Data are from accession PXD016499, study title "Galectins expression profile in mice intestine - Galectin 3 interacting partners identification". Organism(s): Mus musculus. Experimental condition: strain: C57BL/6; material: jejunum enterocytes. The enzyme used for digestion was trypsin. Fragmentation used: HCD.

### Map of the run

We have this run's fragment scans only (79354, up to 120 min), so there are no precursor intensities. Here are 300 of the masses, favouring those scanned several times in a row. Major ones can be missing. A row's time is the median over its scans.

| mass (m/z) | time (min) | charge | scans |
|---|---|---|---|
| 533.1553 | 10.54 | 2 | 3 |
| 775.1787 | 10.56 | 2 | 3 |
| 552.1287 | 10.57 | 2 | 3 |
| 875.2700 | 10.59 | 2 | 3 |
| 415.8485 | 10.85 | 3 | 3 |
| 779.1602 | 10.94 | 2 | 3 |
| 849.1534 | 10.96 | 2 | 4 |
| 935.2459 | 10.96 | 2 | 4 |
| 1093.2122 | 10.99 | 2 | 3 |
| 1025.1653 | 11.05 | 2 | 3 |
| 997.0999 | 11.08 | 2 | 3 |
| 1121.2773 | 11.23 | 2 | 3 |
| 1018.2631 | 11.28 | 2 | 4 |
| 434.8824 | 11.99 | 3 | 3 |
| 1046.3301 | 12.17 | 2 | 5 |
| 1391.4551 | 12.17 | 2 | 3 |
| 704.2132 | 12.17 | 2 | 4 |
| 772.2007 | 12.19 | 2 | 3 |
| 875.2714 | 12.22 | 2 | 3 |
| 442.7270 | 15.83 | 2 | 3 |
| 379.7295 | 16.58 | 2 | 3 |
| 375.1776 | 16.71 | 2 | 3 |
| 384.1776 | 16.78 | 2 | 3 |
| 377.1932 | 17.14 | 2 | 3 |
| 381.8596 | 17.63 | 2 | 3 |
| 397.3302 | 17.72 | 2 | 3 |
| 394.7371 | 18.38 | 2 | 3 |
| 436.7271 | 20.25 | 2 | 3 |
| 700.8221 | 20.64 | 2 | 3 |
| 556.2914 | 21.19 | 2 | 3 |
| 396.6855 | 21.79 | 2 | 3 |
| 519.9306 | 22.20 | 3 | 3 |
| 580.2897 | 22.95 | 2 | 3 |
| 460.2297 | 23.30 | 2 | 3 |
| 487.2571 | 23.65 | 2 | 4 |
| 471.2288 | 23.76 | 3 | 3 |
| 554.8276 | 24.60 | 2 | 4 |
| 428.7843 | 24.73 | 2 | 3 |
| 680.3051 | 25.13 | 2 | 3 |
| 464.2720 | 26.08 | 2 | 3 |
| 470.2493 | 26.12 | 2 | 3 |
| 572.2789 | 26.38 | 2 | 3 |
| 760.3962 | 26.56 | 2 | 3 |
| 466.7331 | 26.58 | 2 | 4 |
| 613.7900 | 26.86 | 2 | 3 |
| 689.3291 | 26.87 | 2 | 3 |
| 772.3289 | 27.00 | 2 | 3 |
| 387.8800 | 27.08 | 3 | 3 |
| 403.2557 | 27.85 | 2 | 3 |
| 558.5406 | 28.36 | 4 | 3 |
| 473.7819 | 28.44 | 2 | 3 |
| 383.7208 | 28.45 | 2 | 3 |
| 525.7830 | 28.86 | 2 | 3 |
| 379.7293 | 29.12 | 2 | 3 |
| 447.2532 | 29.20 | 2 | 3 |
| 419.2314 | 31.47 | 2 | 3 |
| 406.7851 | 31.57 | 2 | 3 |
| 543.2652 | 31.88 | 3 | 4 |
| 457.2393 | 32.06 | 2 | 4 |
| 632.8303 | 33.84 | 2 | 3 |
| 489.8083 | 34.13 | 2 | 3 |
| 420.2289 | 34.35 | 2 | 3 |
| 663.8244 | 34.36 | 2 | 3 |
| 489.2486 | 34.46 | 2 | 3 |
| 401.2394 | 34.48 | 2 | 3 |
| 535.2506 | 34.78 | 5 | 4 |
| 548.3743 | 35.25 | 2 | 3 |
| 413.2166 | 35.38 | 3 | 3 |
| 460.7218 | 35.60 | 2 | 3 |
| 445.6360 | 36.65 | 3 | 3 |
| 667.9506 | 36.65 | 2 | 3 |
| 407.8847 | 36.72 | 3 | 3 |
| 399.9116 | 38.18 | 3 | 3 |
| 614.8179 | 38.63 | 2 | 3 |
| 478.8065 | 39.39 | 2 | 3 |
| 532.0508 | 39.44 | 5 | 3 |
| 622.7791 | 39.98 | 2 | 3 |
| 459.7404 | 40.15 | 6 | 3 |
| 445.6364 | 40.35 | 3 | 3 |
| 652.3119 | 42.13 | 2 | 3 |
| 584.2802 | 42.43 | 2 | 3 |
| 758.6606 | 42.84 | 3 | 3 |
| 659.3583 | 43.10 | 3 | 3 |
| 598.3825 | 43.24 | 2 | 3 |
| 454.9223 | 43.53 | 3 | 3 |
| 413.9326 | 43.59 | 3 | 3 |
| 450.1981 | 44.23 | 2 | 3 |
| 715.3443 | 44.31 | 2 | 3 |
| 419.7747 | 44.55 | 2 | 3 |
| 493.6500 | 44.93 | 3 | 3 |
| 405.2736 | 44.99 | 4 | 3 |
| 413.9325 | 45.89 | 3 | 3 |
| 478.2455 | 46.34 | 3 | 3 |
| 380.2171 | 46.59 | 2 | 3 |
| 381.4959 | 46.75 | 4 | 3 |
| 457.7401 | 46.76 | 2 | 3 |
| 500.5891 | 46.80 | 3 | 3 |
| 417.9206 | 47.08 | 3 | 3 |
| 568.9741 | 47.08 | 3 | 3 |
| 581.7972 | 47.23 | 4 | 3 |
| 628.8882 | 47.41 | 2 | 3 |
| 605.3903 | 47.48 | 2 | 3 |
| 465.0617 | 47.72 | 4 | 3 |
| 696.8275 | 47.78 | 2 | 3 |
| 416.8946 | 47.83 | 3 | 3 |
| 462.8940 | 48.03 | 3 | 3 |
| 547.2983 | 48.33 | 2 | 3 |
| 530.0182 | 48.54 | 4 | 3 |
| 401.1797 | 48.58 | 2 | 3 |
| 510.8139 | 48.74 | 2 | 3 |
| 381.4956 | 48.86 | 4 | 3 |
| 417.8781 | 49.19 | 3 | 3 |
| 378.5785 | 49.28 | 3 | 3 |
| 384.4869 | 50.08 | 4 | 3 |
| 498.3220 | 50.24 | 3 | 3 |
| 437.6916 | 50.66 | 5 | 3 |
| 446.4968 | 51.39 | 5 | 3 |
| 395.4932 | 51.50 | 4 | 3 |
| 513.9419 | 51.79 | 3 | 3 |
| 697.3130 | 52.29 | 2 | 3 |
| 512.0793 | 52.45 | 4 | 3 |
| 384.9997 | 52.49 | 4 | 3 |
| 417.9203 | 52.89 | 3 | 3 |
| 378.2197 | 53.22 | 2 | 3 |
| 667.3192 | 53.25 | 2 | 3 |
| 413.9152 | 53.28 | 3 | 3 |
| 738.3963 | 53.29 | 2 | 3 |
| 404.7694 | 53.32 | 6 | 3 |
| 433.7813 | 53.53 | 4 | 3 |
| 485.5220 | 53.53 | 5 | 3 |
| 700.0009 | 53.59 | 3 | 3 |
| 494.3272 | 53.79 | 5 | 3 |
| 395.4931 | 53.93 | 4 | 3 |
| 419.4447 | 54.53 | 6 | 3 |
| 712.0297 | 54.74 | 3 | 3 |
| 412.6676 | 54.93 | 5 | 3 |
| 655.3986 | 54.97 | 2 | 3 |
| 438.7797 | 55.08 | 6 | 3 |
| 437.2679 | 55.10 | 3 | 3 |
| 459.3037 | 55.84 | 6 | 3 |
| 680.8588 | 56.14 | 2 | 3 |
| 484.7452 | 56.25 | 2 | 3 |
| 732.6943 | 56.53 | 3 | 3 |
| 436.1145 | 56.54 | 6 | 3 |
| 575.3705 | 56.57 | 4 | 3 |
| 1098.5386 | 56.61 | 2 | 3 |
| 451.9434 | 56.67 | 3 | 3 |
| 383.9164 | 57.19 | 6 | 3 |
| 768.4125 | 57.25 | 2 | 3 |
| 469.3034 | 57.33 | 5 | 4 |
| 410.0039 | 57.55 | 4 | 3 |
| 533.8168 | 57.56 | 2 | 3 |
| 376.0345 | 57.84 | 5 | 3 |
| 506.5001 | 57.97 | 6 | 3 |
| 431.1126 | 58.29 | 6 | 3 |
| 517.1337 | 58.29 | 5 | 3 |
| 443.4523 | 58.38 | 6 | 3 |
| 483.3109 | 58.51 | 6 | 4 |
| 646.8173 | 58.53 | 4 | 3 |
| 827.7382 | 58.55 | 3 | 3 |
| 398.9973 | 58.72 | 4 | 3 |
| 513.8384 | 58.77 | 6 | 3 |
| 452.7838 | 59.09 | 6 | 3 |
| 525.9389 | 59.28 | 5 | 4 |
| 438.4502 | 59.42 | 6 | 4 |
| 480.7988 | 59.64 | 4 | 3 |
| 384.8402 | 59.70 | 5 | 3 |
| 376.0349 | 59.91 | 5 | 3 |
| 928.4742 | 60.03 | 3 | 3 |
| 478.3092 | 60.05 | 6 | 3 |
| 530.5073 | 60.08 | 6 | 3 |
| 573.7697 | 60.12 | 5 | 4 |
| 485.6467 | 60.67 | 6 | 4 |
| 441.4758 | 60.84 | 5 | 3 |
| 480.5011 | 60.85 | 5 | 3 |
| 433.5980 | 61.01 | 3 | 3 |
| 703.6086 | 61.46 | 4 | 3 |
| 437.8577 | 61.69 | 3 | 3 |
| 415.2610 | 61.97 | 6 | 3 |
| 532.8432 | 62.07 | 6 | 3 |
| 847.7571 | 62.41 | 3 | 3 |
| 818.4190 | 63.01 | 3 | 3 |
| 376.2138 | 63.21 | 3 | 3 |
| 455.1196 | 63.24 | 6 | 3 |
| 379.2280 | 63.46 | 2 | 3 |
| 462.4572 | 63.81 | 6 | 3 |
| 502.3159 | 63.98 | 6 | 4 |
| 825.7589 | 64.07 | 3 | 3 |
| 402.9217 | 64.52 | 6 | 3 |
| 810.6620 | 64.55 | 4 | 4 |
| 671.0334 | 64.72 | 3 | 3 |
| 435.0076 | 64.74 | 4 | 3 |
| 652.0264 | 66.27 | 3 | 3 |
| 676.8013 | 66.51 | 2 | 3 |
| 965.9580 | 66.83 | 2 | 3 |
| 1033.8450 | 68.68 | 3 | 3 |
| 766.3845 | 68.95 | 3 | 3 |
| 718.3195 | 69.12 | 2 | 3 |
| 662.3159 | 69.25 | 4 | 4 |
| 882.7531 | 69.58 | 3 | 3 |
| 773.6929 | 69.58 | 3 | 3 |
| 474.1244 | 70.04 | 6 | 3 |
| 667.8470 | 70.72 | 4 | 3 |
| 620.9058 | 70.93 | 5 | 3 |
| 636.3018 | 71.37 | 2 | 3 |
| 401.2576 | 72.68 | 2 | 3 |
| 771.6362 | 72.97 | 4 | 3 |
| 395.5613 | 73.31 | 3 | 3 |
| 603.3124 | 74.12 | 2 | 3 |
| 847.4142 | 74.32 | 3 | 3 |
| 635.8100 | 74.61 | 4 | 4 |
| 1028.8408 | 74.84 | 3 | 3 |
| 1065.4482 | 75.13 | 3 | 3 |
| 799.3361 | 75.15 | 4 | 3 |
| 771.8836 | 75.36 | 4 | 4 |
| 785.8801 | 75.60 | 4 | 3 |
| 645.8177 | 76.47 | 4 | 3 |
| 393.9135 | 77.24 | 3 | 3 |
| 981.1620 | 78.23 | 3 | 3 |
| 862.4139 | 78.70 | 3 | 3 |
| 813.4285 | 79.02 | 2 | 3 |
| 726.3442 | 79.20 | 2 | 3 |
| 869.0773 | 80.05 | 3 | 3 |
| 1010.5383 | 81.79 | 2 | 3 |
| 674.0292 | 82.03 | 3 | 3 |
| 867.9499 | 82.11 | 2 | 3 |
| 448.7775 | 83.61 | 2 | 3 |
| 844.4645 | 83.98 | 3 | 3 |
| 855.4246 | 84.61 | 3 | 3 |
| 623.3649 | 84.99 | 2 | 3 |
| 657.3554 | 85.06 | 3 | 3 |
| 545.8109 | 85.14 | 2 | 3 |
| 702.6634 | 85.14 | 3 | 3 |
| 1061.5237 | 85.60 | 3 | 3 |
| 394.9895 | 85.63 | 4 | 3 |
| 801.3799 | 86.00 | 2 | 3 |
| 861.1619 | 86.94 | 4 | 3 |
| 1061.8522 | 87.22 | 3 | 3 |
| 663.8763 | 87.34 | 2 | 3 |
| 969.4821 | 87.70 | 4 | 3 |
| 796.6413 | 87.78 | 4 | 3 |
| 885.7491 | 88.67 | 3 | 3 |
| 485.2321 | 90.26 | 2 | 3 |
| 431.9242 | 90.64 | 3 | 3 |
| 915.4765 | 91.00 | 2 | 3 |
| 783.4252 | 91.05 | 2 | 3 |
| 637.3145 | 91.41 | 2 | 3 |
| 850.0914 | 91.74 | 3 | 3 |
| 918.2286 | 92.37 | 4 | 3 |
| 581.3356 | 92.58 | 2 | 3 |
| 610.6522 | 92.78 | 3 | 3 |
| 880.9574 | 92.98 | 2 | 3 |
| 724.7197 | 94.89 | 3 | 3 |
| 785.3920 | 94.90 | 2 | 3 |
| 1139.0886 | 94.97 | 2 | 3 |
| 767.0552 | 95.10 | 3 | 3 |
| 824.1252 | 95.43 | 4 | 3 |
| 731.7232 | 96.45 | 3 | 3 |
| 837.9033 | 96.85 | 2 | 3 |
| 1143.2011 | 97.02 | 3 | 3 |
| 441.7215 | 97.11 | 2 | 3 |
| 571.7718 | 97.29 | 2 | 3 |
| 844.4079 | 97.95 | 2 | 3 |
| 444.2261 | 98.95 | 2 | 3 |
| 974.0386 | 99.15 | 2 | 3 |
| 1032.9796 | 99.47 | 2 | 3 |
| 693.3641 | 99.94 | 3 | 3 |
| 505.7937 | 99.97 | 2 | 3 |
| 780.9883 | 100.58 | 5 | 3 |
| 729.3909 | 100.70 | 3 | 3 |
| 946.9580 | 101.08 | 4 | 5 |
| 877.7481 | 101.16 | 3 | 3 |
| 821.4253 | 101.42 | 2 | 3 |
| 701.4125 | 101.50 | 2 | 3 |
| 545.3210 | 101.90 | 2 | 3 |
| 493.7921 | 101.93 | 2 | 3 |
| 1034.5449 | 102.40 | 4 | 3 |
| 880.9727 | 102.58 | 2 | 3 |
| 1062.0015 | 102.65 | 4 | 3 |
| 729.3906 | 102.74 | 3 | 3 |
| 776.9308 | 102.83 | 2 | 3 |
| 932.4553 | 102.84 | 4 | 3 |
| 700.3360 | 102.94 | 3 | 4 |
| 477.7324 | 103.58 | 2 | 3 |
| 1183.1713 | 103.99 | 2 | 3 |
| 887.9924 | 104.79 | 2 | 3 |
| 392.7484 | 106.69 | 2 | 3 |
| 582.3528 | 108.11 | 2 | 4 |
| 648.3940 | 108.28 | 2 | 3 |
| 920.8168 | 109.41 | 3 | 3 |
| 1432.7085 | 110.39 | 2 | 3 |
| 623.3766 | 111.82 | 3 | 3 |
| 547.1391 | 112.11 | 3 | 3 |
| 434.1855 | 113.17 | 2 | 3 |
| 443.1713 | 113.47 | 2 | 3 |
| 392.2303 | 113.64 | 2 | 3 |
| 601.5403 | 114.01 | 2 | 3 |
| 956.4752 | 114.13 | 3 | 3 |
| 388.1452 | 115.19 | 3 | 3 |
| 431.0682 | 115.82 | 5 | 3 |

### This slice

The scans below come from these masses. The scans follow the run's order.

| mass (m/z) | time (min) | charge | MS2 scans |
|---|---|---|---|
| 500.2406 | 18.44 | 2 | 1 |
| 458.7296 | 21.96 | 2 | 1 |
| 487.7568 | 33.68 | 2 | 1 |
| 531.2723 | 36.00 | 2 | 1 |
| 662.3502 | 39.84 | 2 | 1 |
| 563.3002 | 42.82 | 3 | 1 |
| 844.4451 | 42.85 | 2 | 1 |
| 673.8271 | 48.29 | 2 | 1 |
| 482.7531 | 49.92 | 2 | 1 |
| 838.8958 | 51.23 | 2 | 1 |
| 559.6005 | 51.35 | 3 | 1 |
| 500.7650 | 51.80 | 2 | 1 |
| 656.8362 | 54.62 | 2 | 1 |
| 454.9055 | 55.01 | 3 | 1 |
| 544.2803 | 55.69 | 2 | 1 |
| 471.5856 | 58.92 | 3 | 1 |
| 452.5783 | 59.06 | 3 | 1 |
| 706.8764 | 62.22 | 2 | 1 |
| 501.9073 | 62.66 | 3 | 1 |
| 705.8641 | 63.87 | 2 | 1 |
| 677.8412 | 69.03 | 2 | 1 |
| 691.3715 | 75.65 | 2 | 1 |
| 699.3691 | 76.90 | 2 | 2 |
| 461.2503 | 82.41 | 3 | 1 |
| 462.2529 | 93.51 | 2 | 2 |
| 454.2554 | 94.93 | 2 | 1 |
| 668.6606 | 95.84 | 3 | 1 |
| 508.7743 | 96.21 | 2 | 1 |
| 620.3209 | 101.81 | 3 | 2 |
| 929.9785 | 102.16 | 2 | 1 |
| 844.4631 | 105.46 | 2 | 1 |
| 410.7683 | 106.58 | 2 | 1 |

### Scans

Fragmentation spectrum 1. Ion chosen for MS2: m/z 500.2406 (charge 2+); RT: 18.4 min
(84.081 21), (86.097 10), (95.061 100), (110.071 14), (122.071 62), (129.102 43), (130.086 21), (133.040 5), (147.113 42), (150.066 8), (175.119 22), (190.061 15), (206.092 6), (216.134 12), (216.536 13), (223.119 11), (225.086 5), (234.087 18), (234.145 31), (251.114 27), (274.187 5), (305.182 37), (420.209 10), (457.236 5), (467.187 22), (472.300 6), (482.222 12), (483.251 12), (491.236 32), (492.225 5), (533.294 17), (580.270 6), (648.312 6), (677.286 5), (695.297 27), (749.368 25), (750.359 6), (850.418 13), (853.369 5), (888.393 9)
Annotated peaks:
129.102,y1-H2O
147.113,y1
305.182,y3
491.236,p-H2O^2
234.145,y2
695.297,b6
251.114,b2
749.368,y7
467.187,b4
84.081,immonium K-NH3
130.086,y1-NH3
533.294,y5
110.071,immonium H
216.134,y2-H2O
223.119,a2
86.097,immonium L/I
420.209,y4
580.270,b5
677.286,b6-H2O
853.369,b8
Leading candidate: HP(+15.99)TDLDASK
Match confidence: 55%
Other contenders: H(+15.99)PTDLDASK - 20%
The doubt is over which residue is modified.

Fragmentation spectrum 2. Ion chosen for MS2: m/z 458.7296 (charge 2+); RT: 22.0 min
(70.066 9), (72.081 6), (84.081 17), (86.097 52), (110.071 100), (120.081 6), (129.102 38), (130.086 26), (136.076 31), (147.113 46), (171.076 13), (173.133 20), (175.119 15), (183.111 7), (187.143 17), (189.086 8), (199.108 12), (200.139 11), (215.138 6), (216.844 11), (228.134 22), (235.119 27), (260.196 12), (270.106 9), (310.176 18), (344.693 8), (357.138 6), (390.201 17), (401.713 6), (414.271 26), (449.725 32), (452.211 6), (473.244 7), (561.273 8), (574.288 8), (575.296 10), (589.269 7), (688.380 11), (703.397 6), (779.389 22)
Annotated peaks:
110.071,immonium H
86.097,immonium L/I
147.113,y1
129.102,y1-H2O
449.725,p-H2O^2
136.076,immonium Y
235.119,b2
130.086,y1-NH3
779.389,y7
310.176,y2
84.081,immonium K-NH3
390.201,y7^2
270.106,internal PGD
70.066,immonium P
589.269,b6-H2O
357.138,internal PGDS
Leading candidate: HPGDSIYK
Match confidence: 99%

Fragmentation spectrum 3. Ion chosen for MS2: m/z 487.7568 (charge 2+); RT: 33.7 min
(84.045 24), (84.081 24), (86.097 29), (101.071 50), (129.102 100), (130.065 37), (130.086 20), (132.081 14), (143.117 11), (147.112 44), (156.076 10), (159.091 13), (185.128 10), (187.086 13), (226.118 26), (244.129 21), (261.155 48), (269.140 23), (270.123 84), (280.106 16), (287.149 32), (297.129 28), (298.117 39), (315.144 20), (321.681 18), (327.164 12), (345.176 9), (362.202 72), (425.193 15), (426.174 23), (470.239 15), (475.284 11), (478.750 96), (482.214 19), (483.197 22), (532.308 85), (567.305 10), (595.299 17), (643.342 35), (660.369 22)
Annotated peaks:
129.102,y1-H2O
478.750,p-H2O^2
532.308,y5
362.202,y3
101.071,a1
261.155,y2
147.112,y1
298.117,b2-NH3
643.342,y6-NH3
287.149,a2
86.097,immonium L/I
84.081,immonium K-NH3
84.045,immonium Q-NH3
426.174,b3-NH3
660.369,y6
483.197,b4-NH3
244.129,y2-NH3
130.086,y1-NH3
315.144,b2
482.214,b4-H2O
321.681,y6-H2O^2
595.299,b5-H2O
425.193,b3-H2O
159.091,immonium W
475.284,y4
345.176,y3-NH3
Leading candidate: QWQGITNK
Match confidence: 99%

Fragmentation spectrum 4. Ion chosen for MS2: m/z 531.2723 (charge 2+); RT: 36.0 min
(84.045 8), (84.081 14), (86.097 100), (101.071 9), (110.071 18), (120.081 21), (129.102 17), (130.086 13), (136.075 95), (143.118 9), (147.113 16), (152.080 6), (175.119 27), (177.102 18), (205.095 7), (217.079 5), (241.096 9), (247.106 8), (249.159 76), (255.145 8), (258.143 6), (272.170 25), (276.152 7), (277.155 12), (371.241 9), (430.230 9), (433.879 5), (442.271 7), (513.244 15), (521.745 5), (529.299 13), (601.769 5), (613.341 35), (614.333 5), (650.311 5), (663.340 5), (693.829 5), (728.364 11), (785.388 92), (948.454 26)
Annotated peaks:
86.097,immonium L/I
136.075,immonium Y
785.388,y8
249.159,a2
613.341,y6
175.119,y1
948.454,y9
272.170,y2
277.155,b2
728.364,y7
371.241,y3
255.145,y2-NH3
442.271,y4
Leading candidate: IYGDGNAVPR
Match confidence: 99%

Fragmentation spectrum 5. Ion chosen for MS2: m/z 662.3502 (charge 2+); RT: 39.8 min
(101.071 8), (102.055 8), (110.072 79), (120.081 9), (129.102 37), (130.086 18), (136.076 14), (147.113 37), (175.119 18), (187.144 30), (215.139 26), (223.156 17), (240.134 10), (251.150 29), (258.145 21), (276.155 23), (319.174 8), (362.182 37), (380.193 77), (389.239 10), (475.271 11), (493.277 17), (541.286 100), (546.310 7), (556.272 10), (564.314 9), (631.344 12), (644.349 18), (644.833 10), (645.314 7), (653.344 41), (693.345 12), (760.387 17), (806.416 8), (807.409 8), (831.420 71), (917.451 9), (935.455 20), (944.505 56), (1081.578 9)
Annotated peaks:
541.286,y9^2
110.072,immonium H
380.193,b3
831.420,y7
944.505,y8
653.344,p-H2O^2
147.113,y1
362.182,b3-H2O
129.102,y1-H2O
251.150,internal LH
215.139,a2
276.155,y2
258.145,y2-H2O
935.455,b8
130.086,y1-NH3
223.156,internal LH-CO
760.387,y6
493.277,b4
631.344,y5
475.271,b4-H2O
389.239,y3
564.314,b5
917.451,b8-H2O
102.055,a1
101.071,immonium Q
Leading candidate: ELHLAENQIEK
Match confidence: 99%

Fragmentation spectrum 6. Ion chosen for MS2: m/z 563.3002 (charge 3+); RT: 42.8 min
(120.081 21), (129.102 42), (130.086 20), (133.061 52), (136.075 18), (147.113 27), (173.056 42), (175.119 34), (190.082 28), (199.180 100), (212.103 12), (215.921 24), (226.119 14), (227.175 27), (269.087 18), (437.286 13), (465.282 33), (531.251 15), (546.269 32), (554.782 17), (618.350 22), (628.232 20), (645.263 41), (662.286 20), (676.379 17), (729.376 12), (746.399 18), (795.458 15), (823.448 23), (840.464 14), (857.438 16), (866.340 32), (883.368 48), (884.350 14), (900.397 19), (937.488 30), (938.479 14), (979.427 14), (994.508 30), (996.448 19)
Annotated peaks:
129.102,y1-H2O
147.113,y1
618.350,y5
120.081,b2-H2O^2
130.086,y1-NH3
746.399,y6
857.438,y7-NH3
729.376,y6-NH3
Leading candidate: QKDVETLQQTIQEK
Match confidence: 60%

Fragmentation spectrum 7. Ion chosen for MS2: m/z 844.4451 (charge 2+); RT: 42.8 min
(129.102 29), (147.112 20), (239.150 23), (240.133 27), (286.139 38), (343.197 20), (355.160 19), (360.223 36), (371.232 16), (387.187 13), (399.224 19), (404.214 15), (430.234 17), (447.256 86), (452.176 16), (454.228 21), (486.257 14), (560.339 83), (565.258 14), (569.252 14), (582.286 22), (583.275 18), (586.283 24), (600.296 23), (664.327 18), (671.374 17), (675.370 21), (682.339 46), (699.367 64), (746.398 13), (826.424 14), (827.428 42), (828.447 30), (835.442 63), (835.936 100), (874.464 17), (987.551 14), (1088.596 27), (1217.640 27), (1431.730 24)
Annotated peaks:
835.936,p-NH3^2
835.442,p-H2O^2
129.102,y1-H2O
240.133,b2-NH3
1088.596,y9
1217.640,y10
1431.730,y12
239.150,b2-H2O
600.296,b5
582.286,b5-H2O
454.228,b4-NH3
343.197,internal KDV
147.112,y1
355.160,b3-NH3
583.275,b5-NH3
874.464,y7
404.214,y3
987.551,y8
746.398,y6
387.187,y3-NH3
Leading candidate: QKDVETLQQTIQEK
Match confidence: 99%

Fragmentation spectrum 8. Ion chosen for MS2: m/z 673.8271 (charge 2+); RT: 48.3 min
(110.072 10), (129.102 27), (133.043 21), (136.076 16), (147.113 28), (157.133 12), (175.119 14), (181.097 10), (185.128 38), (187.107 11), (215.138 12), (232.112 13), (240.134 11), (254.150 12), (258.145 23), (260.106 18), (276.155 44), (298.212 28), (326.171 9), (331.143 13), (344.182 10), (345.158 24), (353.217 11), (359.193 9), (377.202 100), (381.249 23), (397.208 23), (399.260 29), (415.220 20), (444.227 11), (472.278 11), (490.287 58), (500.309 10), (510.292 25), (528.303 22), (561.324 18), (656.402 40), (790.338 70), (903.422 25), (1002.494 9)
Annotated peaks:
790.338,y6
185.128,b2
147.113,y1
129.102,y1-H2O
903.422,y7
345.158,b3
258.145,y2-NH3
133.043,immonium C(cam)
331.143,internal AC(+57.02)V
157.133,a2
444.227,b4
1002.494,y8
Leading candidate: IAC(+57.02)VLPEEC(+57.02)QK
Match confidence: 99%

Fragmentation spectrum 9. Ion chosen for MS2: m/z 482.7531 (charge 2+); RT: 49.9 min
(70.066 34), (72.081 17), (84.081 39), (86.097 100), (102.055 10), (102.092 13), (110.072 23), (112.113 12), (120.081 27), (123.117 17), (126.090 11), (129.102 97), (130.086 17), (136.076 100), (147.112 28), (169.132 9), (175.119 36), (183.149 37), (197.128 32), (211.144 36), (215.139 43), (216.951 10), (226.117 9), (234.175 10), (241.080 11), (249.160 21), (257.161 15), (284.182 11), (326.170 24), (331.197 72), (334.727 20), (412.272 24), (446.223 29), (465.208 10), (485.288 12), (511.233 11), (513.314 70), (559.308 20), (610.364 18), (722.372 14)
Annotated peaks:
136.076,immonium Y
86.097,immonium L/I
129.102,y1-H2O
331.197,y3
215.139,a2
84.081,immonium K-NH3
70.066,immonium P
446.223,y4
147.112,y1
326.170,internal IDP
559.308,y5
130.086,y1-NH3
722.372,y6
102.055,a1
Leading candidate: ELYIDPSK
Match confidence: 99%

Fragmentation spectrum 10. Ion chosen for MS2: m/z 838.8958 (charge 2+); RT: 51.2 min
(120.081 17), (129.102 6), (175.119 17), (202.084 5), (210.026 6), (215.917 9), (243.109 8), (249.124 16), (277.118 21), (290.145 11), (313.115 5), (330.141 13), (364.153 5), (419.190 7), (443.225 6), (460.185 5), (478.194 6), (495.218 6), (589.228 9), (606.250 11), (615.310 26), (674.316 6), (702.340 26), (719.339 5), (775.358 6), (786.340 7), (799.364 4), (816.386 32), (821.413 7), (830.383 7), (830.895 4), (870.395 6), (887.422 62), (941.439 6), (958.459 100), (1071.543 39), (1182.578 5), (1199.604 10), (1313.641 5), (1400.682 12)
Annotated peaks:
958.459,y9
887.422,y8
1071.543,y10
816.386,y7
702.340,y6
615.310,y5
277.118,b2
120.081,immonium F
175.119,y1
249.124,a2
330.141,internal SNQ
1400.682,y13
290.145,y2
606.250,b5
1199.604,y11
589.228,b5-NH3
243.109,internal NQ
419.190,y3
830.383,p-NH3^2
941.439,y9-NH3
870.395,y8-NH3
443.225,internal SNQL
478.194,b4
202.084,internal SN
364.153,b3
1182.578,y11-NH3
1313.641,y12
719.339,b6
460.185,b4-H2O
799.364,y7-NH3
Leading candidate: FESNQLAANSPVEDR
Match confidence: 99%

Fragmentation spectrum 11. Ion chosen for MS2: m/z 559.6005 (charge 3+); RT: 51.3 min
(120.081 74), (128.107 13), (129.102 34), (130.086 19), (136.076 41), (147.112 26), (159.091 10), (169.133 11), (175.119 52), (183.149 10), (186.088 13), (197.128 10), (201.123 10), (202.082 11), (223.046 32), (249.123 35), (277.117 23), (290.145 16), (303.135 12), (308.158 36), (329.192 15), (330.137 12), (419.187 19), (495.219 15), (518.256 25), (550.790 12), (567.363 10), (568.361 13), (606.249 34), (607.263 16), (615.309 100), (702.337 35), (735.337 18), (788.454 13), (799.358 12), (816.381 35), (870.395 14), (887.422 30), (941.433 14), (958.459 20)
The same neutral mass as scan 10, in a different charge state and at about the same time. Recurring here: scan 10's y1, y2, y3, y5, y6, y7, y8 and y9.
Annotated peaks:
615.309,y5
120.081,immonium F
175.119,y1
308.158,y5^2
249.123,a2
816.381,y7
702.337,y6
606.249,b5
887.422,y8
518.256,y4
277.117,b2
958.459,y9
419.187,y3
290.145,y2
870.395,y8-NH3
941.433,y9-NH3
186.088,internal AN
799.358,y7-NH3
330.137,internal SNQ
169.133,internal PV-CO
202.082,internal SN
197.128,internal PV
Leading candidate: FESNQLAANSPVEDR
Match confidence: 99%

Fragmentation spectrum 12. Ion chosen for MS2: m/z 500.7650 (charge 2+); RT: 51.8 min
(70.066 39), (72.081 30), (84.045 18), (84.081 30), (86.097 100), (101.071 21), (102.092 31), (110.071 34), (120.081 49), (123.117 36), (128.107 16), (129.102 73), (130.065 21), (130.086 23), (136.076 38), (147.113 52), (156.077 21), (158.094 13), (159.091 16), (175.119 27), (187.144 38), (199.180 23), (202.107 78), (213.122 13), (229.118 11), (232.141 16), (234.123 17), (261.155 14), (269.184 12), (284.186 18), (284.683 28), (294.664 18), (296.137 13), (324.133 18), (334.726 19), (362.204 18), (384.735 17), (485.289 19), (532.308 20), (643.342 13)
Relative to scan 3, the neutral mass is about 26.02 Da heavier. Recurring here: that scan's y1, y2, y3 and y5.
Annotated peaks:
86.097,immonium L/I
129.102,y1-H2O
147.113,y1
84.081,immonium K-NH3
130.086,y1-NH3
101.071,immonium Q
532.308,y5
362.204,y3
324.133,b2-NH3
84.045,immonium Q-NH3
159.091,immonium W
261.155,y2
643.342,y6-NH3
Leading candidate: (+26.02)-QWQGITNK
Match confidence: 80%

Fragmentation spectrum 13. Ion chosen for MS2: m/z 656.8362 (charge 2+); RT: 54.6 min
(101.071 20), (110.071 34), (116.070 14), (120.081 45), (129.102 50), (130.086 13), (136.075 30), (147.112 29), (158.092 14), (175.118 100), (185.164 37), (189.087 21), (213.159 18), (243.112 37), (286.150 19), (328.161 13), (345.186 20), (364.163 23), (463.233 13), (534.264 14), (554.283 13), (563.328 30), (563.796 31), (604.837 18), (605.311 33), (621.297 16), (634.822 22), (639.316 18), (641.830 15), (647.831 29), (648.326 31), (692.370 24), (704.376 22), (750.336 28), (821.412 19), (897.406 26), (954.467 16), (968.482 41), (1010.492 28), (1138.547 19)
Annotated peaks:
175.118,y1
120.081,immonium F
968.482,y7
648.326,p-NH3^2
563.328,y4
647.831,p-H2O^2
1010.492,b8
750.336,b6
897.406,b7
692.370,y5
189.087,b2
101.071,immonium Q
345.186,b3
821.412,y6
286.150,y2-NH3
1138.547,b9
621.297,b5
534.264,internal TRFE
158.092,y1-NH3
328.161,b3-NH3
554.283,y8-NH3^2
Leading candidate: STRFEEFLQR
Match confidence: 99%

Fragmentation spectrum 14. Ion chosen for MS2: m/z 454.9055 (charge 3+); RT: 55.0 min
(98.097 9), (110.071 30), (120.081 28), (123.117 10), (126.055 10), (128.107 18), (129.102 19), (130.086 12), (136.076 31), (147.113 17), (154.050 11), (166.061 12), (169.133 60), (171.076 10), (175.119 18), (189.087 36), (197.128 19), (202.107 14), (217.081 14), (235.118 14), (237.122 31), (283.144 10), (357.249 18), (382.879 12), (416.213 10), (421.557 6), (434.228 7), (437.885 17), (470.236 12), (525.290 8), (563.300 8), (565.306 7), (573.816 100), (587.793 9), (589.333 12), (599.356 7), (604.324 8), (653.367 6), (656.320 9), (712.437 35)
Annotated peaks:
573.816,y9^2
189.087,a2
120.081,immonium F
175.119,y1
217.081,b2
382.879,y9^3
525.290,y8^2
565.306,y9-NH3^2
Leading candidate: SEPERDLTFLR
Match confidence: 90%

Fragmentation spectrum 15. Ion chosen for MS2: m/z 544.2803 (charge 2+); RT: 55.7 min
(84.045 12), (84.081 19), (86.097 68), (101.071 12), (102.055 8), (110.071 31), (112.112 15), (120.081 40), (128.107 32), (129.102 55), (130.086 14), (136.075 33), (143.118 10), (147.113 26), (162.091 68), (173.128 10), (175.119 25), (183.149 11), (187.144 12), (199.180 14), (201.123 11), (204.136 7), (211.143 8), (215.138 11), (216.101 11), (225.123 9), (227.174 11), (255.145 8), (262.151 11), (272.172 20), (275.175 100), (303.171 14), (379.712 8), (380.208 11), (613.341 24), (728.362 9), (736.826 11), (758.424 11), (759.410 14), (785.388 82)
Compared with scan 4, the neutral mass is about 26.02 Da heavier. The peaks in common include that scan's y1, y2, y6, y7 and y8. Moved by the same mass: scan 4's b2 to 303.171.
Annotated peaks:
275.175,a2
785.388,y8
86.097,immonium L/I
136.075,immonium Y
175.119,y1
613.341,y6
272.172,y2
112.112,a1
303.171,b2
728.362,y7
255.145,y2-NH3
Leading candidate: (+26.02)-IYGDGNAVPR
Match confidence: 80%

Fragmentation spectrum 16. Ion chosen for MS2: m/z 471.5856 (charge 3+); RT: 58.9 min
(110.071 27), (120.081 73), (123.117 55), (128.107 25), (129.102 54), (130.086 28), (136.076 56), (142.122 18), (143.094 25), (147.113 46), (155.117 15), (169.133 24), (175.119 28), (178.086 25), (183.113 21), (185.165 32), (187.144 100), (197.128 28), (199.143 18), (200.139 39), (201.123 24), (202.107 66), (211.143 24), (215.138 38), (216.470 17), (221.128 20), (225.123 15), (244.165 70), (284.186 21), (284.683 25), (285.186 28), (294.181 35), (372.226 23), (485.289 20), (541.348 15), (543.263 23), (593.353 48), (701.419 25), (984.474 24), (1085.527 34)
Annotated peaks:
187.144,a2
120.081,immonium F
129.102,y1-H2O
147.113,y1
215.138,b2
294.181,y2
1085.527,y8
197.128,b2-H2O
130.086,y1-NH3
984.474,y7
543.263,y8^2
Leading candidate: ITITFQD(+57.02)KDFK
Match confidence: 30%
Other contenders: ITITFQDKD(+57.02)FK - 30%; ITITFQDK(+57.02)DFK - 15%
The doubt is over which residue is modified.

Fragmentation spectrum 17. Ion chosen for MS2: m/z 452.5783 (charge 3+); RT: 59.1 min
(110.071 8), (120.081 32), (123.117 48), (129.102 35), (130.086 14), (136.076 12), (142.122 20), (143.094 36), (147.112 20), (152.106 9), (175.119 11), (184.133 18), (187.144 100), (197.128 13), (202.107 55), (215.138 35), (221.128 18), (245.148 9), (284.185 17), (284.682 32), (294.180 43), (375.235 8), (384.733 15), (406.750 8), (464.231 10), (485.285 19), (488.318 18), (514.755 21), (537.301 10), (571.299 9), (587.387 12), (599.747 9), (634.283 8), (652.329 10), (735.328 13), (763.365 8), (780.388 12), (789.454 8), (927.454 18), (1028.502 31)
Annotated peaks:
187.144,a2
294.180,y2
129.102,y1-H2O
215.138,b2
120.081,immonium F
1028.502,y8
514.755,y8^2
147.112,y1
927.454,y7
130.086,y1-NH3
197.128,b2-H2O
780.388,y6
652.329,y5
464.231,y7^2
537.301,y4
571.299,y9^2
763.365,y6-NH3
Leading candidate: ITITFQDKDFK
Match confidence: 99%

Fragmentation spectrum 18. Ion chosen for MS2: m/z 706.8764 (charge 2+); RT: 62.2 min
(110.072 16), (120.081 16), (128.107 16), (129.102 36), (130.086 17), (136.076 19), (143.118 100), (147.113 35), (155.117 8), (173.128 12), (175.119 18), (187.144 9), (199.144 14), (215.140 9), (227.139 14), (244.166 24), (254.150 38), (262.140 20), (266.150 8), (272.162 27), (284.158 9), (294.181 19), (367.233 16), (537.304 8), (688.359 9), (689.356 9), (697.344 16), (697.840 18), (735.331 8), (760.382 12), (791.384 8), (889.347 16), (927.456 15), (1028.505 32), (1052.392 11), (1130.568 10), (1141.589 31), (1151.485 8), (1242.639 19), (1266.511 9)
Against scan 17, this peptide measures about 57.03 Da heavier. Recurring here: that scan's y1, y2, y4, y7 and y8. Shifted by that mass: that scan's b2 to 272.162.
Annotated peaks:
143.118,a1
254.150,b2-H2O
129.102,y1-H2O
147.113,y1
1028.505,y8
1141.589,y9
272.162,b2
244.166,a2
294.181,y2
1242.639,y10
130.086,y1-NH3
367.233,b3-H2O
120.081,immonium F
927.456,y7
215.140,internal TI
187.144,internal TI-CO
537.304,y4
Leading candidate: (+57.02)-ITITFQDKDFK
Match confidence: 80%

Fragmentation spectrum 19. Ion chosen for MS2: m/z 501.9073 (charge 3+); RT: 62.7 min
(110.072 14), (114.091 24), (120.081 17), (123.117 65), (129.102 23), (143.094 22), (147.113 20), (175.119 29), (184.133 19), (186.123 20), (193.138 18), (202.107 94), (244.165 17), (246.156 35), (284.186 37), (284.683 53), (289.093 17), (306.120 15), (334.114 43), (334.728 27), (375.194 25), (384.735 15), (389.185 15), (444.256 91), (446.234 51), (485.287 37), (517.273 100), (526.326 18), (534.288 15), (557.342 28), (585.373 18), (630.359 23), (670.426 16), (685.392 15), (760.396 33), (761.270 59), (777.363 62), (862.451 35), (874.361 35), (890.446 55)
Annotated peaks:
517.273,y5
761.270,b6
446.234,y4
246.156,y2
874.361,b7
175.119,y1
375.194,y3
630.359,y6
110.072,immonium H
Leading candidate: (+42.01)-SSHYDELLAAEAR
Match confidence: 50%

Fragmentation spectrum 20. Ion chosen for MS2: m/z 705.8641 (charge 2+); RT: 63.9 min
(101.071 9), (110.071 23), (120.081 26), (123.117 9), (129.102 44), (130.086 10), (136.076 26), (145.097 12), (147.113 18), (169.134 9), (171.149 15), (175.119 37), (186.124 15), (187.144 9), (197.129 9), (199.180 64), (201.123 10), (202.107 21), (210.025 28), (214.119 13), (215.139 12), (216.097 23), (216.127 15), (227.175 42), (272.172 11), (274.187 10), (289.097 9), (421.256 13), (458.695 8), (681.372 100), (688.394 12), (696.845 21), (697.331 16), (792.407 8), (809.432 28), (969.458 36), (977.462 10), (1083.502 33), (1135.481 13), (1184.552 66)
Annotated peaks:
681.372,y5
1184.552,y9
199.180,a2
227.175,b2
175.119,y1
969.458,y7
1083.502,y8
809.432,y6
120.081,immonium F
136.076,immonium Y
216.097,internal TN
421.256,y3
215.139,internal LT
274.187,y2
289.097,internal C(+57.02)Q
101.071,immonium Q
187.144,internal LT-CO
197.129,internal LT-H2O
792.407,y6-NH3
Leading candidate: ILTNC(+57.02)QPYFVR
Match confidence: 99%

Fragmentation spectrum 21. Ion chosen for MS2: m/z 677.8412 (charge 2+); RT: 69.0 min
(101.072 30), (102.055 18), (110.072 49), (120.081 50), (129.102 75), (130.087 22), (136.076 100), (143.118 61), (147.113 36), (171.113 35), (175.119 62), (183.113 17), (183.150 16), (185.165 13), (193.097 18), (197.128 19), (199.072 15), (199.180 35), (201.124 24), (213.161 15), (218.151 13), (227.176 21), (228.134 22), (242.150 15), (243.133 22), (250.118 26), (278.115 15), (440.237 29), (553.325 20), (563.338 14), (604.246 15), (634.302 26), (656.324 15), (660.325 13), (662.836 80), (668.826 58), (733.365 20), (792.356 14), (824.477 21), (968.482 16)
Annotated peaks: none
Leading candidate: no peptide assigned

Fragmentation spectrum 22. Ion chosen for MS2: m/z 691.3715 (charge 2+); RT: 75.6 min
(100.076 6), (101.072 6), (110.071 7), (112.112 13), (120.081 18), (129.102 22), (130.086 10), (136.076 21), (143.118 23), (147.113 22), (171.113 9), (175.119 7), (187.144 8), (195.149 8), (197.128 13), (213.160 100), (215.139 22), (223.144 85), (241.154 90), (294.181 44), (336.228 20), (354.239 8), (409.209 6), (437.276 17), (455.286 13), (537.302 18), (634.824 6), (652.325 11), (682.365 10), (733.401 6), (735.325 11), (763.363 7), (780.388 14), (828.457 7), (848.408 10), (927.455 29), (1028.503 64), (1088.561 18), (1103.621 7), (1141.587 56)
Compared with scan 17, the neutral mass is about 26.02 Da heavier. Recurring here: that scan's y1, y2, y4, y5, y6, y7 and y8. Shifted by that mass: scan 17's b2 to 241.154.
Annotated peaks:
213.160,a2
241.154,b2
223.144,b2-H2O
1028.503,y8
1141.587,y9
294.181,y2
927.455,y7
129.102,y1-H2O
147.113,y1
215.139,internal TI
336.228,b3-H2O
120.081,immonium F
537.302,y4
1088.561,b9
437.276,b4-H2O
780.388,y6
197.128,internal TI-H2O
112.112,a1
455.286,b4
652.325,y5
130.086,y1-NH3
682.365,p-H2O^2
354.239,b3
187.144,internal TI-CO
763.363,y6-NH3
409.209,y3
101.072,immonium Q
Leading candidate: (+26.02)-ITITFQDKDFK
Match confidence: 70%

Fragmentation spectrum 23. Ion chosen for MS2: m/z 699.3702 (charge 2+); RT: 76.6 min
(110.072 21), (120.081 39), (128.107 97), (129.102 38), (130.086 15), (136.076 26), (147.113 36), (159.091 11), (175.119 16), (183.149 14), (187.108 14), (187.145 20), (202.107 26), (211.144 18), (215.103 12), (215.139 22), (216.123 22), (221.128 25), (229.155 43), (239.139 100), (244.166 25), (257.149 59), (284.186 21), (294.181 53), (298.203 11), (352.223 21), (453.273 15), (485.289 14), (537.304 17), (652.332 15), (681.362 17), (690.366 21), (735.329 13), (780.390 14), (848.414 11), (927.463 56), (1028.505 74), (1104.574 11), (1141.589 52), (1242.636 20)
Compared with scan 17, this peptide measures about 42.01 Da heavier. Recurring here: that scan's y1, y2, y4, y5, y6, y7 and y8. Shifted by that mass: that scan's b2 to 257.149.
Annotated peaks:
239.139,b2-H2O
128.107,a1
1028.505,y8
257.149,b2
927.463,y7
294.181,y2
1141.589,y9
229.155,a2
120.081,immonium F
129.102,y1-H2O
147.113,y1
215.139,internal TI
690.366,p-H2O^2
352.223,b3-H2O
187.145,internal TI-CO
1242.636,y10
537.304,y4
652.332,y5
130.086,y1-NH3
453.273,b4-H2O
780.390,y6
Leading candidate: (+42.01)-ITITFQDKDFK
Match confidence: 80%

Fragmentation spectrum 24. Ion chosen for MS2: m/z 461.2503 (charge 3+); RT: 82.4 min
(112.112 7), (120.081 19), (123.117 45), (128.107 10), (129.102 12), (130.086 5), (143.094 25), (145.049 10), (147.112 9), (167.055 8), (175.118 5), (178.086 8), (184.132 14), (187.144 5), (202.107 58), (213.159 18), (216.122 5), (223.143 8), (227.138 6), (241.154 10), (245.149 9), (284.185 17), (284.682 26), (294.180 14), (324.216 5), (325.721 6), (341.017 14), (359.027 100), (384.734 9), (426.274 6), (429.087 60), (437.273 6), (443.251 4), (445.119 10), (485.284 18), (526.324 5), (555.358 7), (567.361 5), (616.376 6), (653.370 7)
Annotated peaks:
120.081,immonium F
213.159,a2
294.180,y2
129.102,y1-H2O
241.154,b2
147.112,y1
223.143,b2-H2O
112.112,a1
437.273,b4-H2O
130.086,y1-NH3
Leading candidate: (+26.02)-ITITFQDKDFK
Match confidence: 35%

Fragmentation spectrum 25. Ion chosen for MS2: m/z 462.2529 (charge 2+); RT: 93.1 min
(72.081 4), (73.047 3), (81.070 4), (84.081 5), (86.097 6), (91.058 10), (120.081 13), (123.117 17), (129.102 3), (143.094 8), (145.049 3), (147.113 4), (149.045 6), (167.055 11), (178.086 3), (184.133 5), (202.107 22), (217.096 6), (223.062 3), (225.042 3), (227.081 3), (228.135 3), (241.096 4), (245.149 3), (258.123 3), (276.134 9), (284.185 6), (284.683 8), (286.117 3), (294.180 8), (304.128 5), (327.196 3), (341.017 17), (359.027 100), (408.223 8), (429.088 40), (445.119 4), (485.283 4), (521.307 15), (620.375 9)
Annotated peaks:
521.307,y4
120.081,immonium F
620.375,y5
276.134,a2
408.223,y3
294.180,y2
86.097,immonium L/I
84.081,immonium K-NH3
304.128,b2
72.081,immonium V
147.113,y1
129.102,y1-H2O
286.117,b2-H2O
Leading candidate: (+42.01)-NFVINFK
Match confidence: 85%

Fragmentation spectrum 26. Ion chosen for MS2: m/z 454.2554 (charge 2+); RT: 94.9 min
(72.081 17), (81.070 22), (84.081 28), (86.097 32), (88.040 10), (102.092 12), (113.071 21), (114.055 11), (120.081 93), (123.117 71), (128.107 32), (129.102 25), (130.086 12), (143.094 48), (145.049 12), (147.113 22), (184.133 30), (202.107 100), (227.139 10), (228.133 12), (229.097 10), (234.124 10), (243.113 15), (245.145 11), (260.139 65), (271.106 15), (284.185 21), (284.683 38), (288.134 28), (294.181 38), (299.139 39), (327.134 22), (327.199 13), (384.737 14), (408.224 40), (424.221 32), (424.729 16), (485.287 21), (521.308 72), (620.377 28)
Compared with scan 25, this peptide measures about 16.00 Da lighter. The peaks in common include scan 25's y1, y2, y3, y4 and y5. Shifted by that mass: that scan's b2 to 288.134.
Annotated peaks:
120.081,immonium F
521.308,y4
260.139,a2
408.224,y3
294.181,y2
86.097,immonium L/I
288.134,b2
620.377,y5
84.081,immonium K-NH3
129.102,y1-H2O
147.113,y1
113.071,a1
72.081,immonium V
271.106,b2-NH3
228.133,internal IN
130.086,y1-NH3
Leading candidate: (+26.02)-NFVINFK
Match confidence: 80%

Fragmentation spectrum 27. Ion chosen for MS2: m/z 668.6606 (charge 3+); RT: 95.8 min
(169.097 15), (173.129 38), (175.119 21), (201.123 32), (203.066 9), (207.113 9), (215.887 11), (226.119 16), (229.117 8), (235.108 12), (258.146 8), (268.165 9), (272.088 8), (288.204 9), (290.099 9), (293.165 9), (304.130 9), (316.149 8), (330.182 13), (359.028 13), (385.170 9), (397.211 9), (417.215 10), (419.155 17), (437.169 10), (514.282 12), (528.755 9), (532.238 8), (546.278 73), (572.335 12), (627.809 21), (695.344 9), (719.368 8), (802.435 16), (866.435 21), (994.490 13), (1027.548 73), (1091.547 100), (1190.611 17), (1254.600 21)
Annotated peaks:
1091.547,y8
546.278,y8^2
1027.548,y8-CH4SO
173.129,a2
201.123,b2
175.119,y1
866.435,y6
627.809,y9^2
1254.600,y9
1190.611,y9-CH4SO
802.435,y6-CH4SO
226.119,internal PQ
994.490,y7
572.335,y4
235.108,internal SF
437.169,internal SDSF
203.066,internal SD
288.204,y2
207.113,internal SF-CO
385.170,b4-H2O
290.099,internal SDS
532.238,b5-H2O
272.088,internal SDS-H2O
316.149,b3
719.368,y5
Leading candidate: LSDSFSLYPQFM(+15.99)FHLR
Match confidence: 99%

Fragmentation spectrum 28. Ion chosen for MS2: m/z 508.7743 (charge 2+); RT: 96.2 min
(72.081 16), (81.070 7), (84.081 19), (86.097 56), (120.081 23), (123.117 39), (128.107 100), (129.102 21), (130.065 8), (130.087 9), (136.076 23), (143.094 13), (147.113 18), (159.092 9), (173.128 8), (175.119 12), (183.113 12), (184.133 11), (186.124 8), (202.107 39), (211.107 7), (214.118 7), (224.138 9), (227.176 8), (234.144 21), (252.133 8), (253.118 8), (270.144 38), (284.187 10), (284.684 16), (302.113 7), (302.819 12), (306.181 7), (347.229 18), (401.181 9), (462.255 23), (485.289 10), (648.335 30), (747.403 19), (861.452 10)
Annotated peaks:
128.107,a1
86.097,immonium L/I
270.144,b2
648.335,y5
462.255,y4
234.144,y2
129.102,y1-H2O
84.081,immonium K-NH3
747.403,y6
347.229,y3
147.113,y1
72.081,immonium V
861.452,y7
130.087,y1-NH3
159.092,immonium W
401.181,internal VWD
186.124,internal NV-CO
252.133,b2-H2O
253.118,b2-NH3
302.113,internal WD
214.118,internal NV
Leading candidate: (+42.01)-LNVWDLSK
Match confidence: 75%

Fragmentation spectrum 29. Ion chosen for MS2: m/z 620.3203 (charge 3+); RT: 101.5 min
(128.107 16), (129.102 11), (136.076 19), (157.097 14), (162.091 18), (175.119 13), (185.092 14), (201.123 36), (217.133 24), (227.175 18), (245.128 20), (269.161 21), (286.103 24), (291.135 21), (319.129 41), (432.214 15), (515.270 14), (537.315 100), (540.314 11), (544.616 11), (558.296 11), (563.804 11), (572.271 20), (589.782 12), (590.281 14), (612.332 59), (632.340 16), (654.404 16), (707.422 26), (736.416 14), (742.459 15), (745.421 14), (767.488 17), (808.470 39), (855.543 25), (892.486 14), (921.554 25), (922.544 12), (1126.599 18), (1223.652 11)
Annotated peaks:
612.332,y11^2
201.123,a2
245.128,y2-NH3
136.076,immonium Y
1126.599,y10
632.340,y6
745.421,y7
892.486,y8
515.270,y9^2
175.119,y1
563.804,y10^2
1223.652,y11
Leading candidate: DLPFYPPHFILEGASR
Match confidence: 90%

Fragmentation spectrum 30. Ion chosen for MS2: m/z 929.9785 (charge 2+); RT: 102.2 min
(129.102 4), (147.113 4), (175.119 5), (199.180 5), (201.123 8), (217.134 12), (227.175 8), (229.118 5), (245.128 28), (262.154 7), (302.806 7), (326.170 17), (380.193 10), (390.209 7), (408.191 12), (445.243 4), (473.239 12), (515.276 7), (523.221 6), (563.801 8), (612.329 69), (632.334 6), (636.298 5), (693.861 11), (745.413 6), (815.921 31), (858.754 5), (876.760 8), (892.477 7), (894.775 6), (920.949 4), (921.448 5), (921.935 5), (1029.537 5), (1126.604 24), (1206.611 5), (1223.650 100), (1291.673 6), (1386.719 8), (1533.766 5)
Same neutral mass as scan 29, at another charge. Shared peaks include scan 29's y6, y7, y8, y9^2, y10, y10^2, y11 and y11^2.
Annotated peaks:
1223.650,y11
612.329,y11^2
815.921,y14^2
245.128,y2-NH3
1126.604,y10
326.170,b3
408.191,internal PFY
473.239,b4
693.861,y12^2
201.123,a2
563.801,y10^2
227.175,internal IL
1386.719,y12
515.276,y9^2
892.477,y8
262.154,y2
390.209,y4
632.334,y6
745.413,y7
175.119,y1
636.298,b5
1029.537,y9
1206.611,y11-NH3
229.118,b2
199.180,internal IL-CO
1533.766,y13
445.243,a4
Leading candidate: DLPFYPPHFILEGASR
Match confidence: 99%

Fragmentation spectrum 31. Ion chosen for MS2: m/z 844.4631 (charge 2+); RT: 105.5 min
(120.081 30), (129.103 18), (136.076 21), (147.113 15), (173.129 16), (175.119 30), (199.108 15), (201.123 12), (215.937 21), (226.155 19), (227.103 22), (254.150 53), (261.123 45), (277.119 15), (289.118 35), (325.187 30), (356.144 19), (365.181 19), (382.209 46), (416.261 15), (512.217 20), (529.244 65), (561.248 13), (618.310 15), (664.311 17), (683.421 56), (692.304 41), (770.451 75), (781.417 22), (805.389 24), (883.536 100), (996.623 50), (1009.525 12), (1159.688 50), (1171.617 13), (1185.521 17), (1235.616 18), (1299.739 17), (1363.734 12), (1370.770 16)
Annotated peaks:
883.536,y8
770.451,y7
529.244,b5
683.421,y6
254.150,b2
996.623,y9
1159.688,y10
382.209,b4
692.304,b6
325.187,b3
175.119,y1
805.389,b7
136.076,immonium Y
512.217,b5-NH3
365.181,b4-NH3
226.155,a2
1299.739,y12-CH4SO
664.311,a6
1370.770,y13-CH4SO
173.129,internal LS-CO
416.261,y3
201.123,internal LS
1363.734,y12
Leading candidate: (+26.02)-INAGM(+15.99)YILSPAVLQR
Match confidence: 90%

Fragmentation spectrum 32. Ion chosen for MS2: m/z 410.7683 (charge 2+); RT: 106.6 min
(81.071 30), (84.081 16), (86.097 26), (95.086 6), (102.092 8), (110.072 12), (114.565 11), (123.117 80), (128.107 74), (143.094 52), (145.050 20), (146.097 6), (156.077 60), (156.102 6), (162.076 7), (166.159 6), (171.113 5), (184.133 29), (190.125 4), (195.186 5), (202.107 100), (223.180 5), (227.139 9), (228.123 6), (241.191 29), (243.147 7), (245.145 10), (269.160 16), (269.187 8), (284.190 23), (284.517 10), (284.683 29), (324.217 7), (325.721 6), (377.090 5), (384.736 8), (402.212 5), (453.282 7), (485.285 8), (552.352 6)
Annotated peaks:
128.107,a1
156.077,y1
241.191,a2
86.097,immonium L/I
269.160,y2
110.072,immonium H
269.187,b2
453.282,y4
552.352,y5
156.102,b1
Leading candidate: (+42.01)-LLVALLH
Match confidence: 90%

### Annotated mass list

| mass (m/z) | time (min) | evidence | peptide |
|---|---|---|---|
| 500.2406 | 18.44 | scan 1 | HP(+15.99)TDLDASK (uncertain) |
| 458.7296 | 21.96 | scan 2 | HPGDSIYK |
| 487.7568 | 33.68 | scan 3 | QWQGITNK |
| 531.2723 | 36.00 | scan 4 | IYGDGNAVPR |
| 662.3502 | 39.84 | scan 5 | ELHLAENQIEK |
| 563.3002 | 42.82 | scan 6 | QKDVETLQQTIQEK (uncertain) |
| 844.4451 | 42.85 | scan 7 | QKDVETLQQTIQEK |
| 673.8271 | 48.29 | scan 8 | IAC(+57.02)VLPEEC(+57.02)QK |
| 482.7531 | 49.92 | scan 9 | ELYIDPSK |
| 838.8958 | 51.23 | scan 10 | FESNQLAANSPVEDR |
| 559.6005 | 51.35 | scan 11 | FESNQLAANSPVEDR |
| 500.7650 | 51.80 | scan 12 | (+26.02)-QWQGITNK (uncertain) |
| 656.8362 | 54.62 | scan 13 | STRFEEFLQR |
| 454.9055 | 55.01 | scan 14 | SEPERDLTFLR |
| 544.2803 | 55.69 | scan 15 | (+26.02)-IYGDGNAVPR (uncertain) |
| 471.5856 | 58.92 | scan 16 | ITITFQD(+57.02)KDFK (only a guess) |
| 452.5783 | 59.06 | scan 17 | ITITFQDKDFK |
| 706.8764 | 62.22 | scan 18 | (+57.02)-ITITFQDKDFK (uncertain) |
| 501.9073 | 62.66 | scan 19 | (+42.01)-SSHYDELLAAEAR (uncertain) |
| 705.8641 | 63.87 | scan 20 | ILTNC(+57.02)QPYFVR |
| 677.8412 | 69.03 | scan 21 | unknown |
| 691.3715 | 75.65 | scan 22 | (+26.02)-ITITFQDKDFK (uncertain) |
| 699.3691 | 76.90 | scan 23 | (+42.01)-ITITFQDKDFK (uncertain) |
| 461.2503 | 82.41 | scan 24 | (+26.02)-ITITFQDKDFK (only a guess) |
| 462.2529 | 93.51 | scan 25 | (+42.01)-NFVINFK |
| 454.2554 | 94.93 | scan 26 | (+26.02)-NFVINFK (uncertain) |
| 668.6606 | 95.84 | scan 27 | LSDSFSLYPQFM(+15.99)FHLR |
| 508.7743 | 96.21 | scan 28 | (+42.01)-LNVWDLSK (uncertain) |
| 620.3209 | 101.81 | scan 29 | DLPFYPPHFILEGASR |
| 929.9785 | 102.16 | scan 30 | DLPFYPPHFILEGASR |
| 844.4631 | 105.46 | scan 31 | (+26.02)-INAGM(+15.99)YILSPAVLQR |
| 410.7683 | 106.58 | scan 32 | (+42.01)-LLVALLH |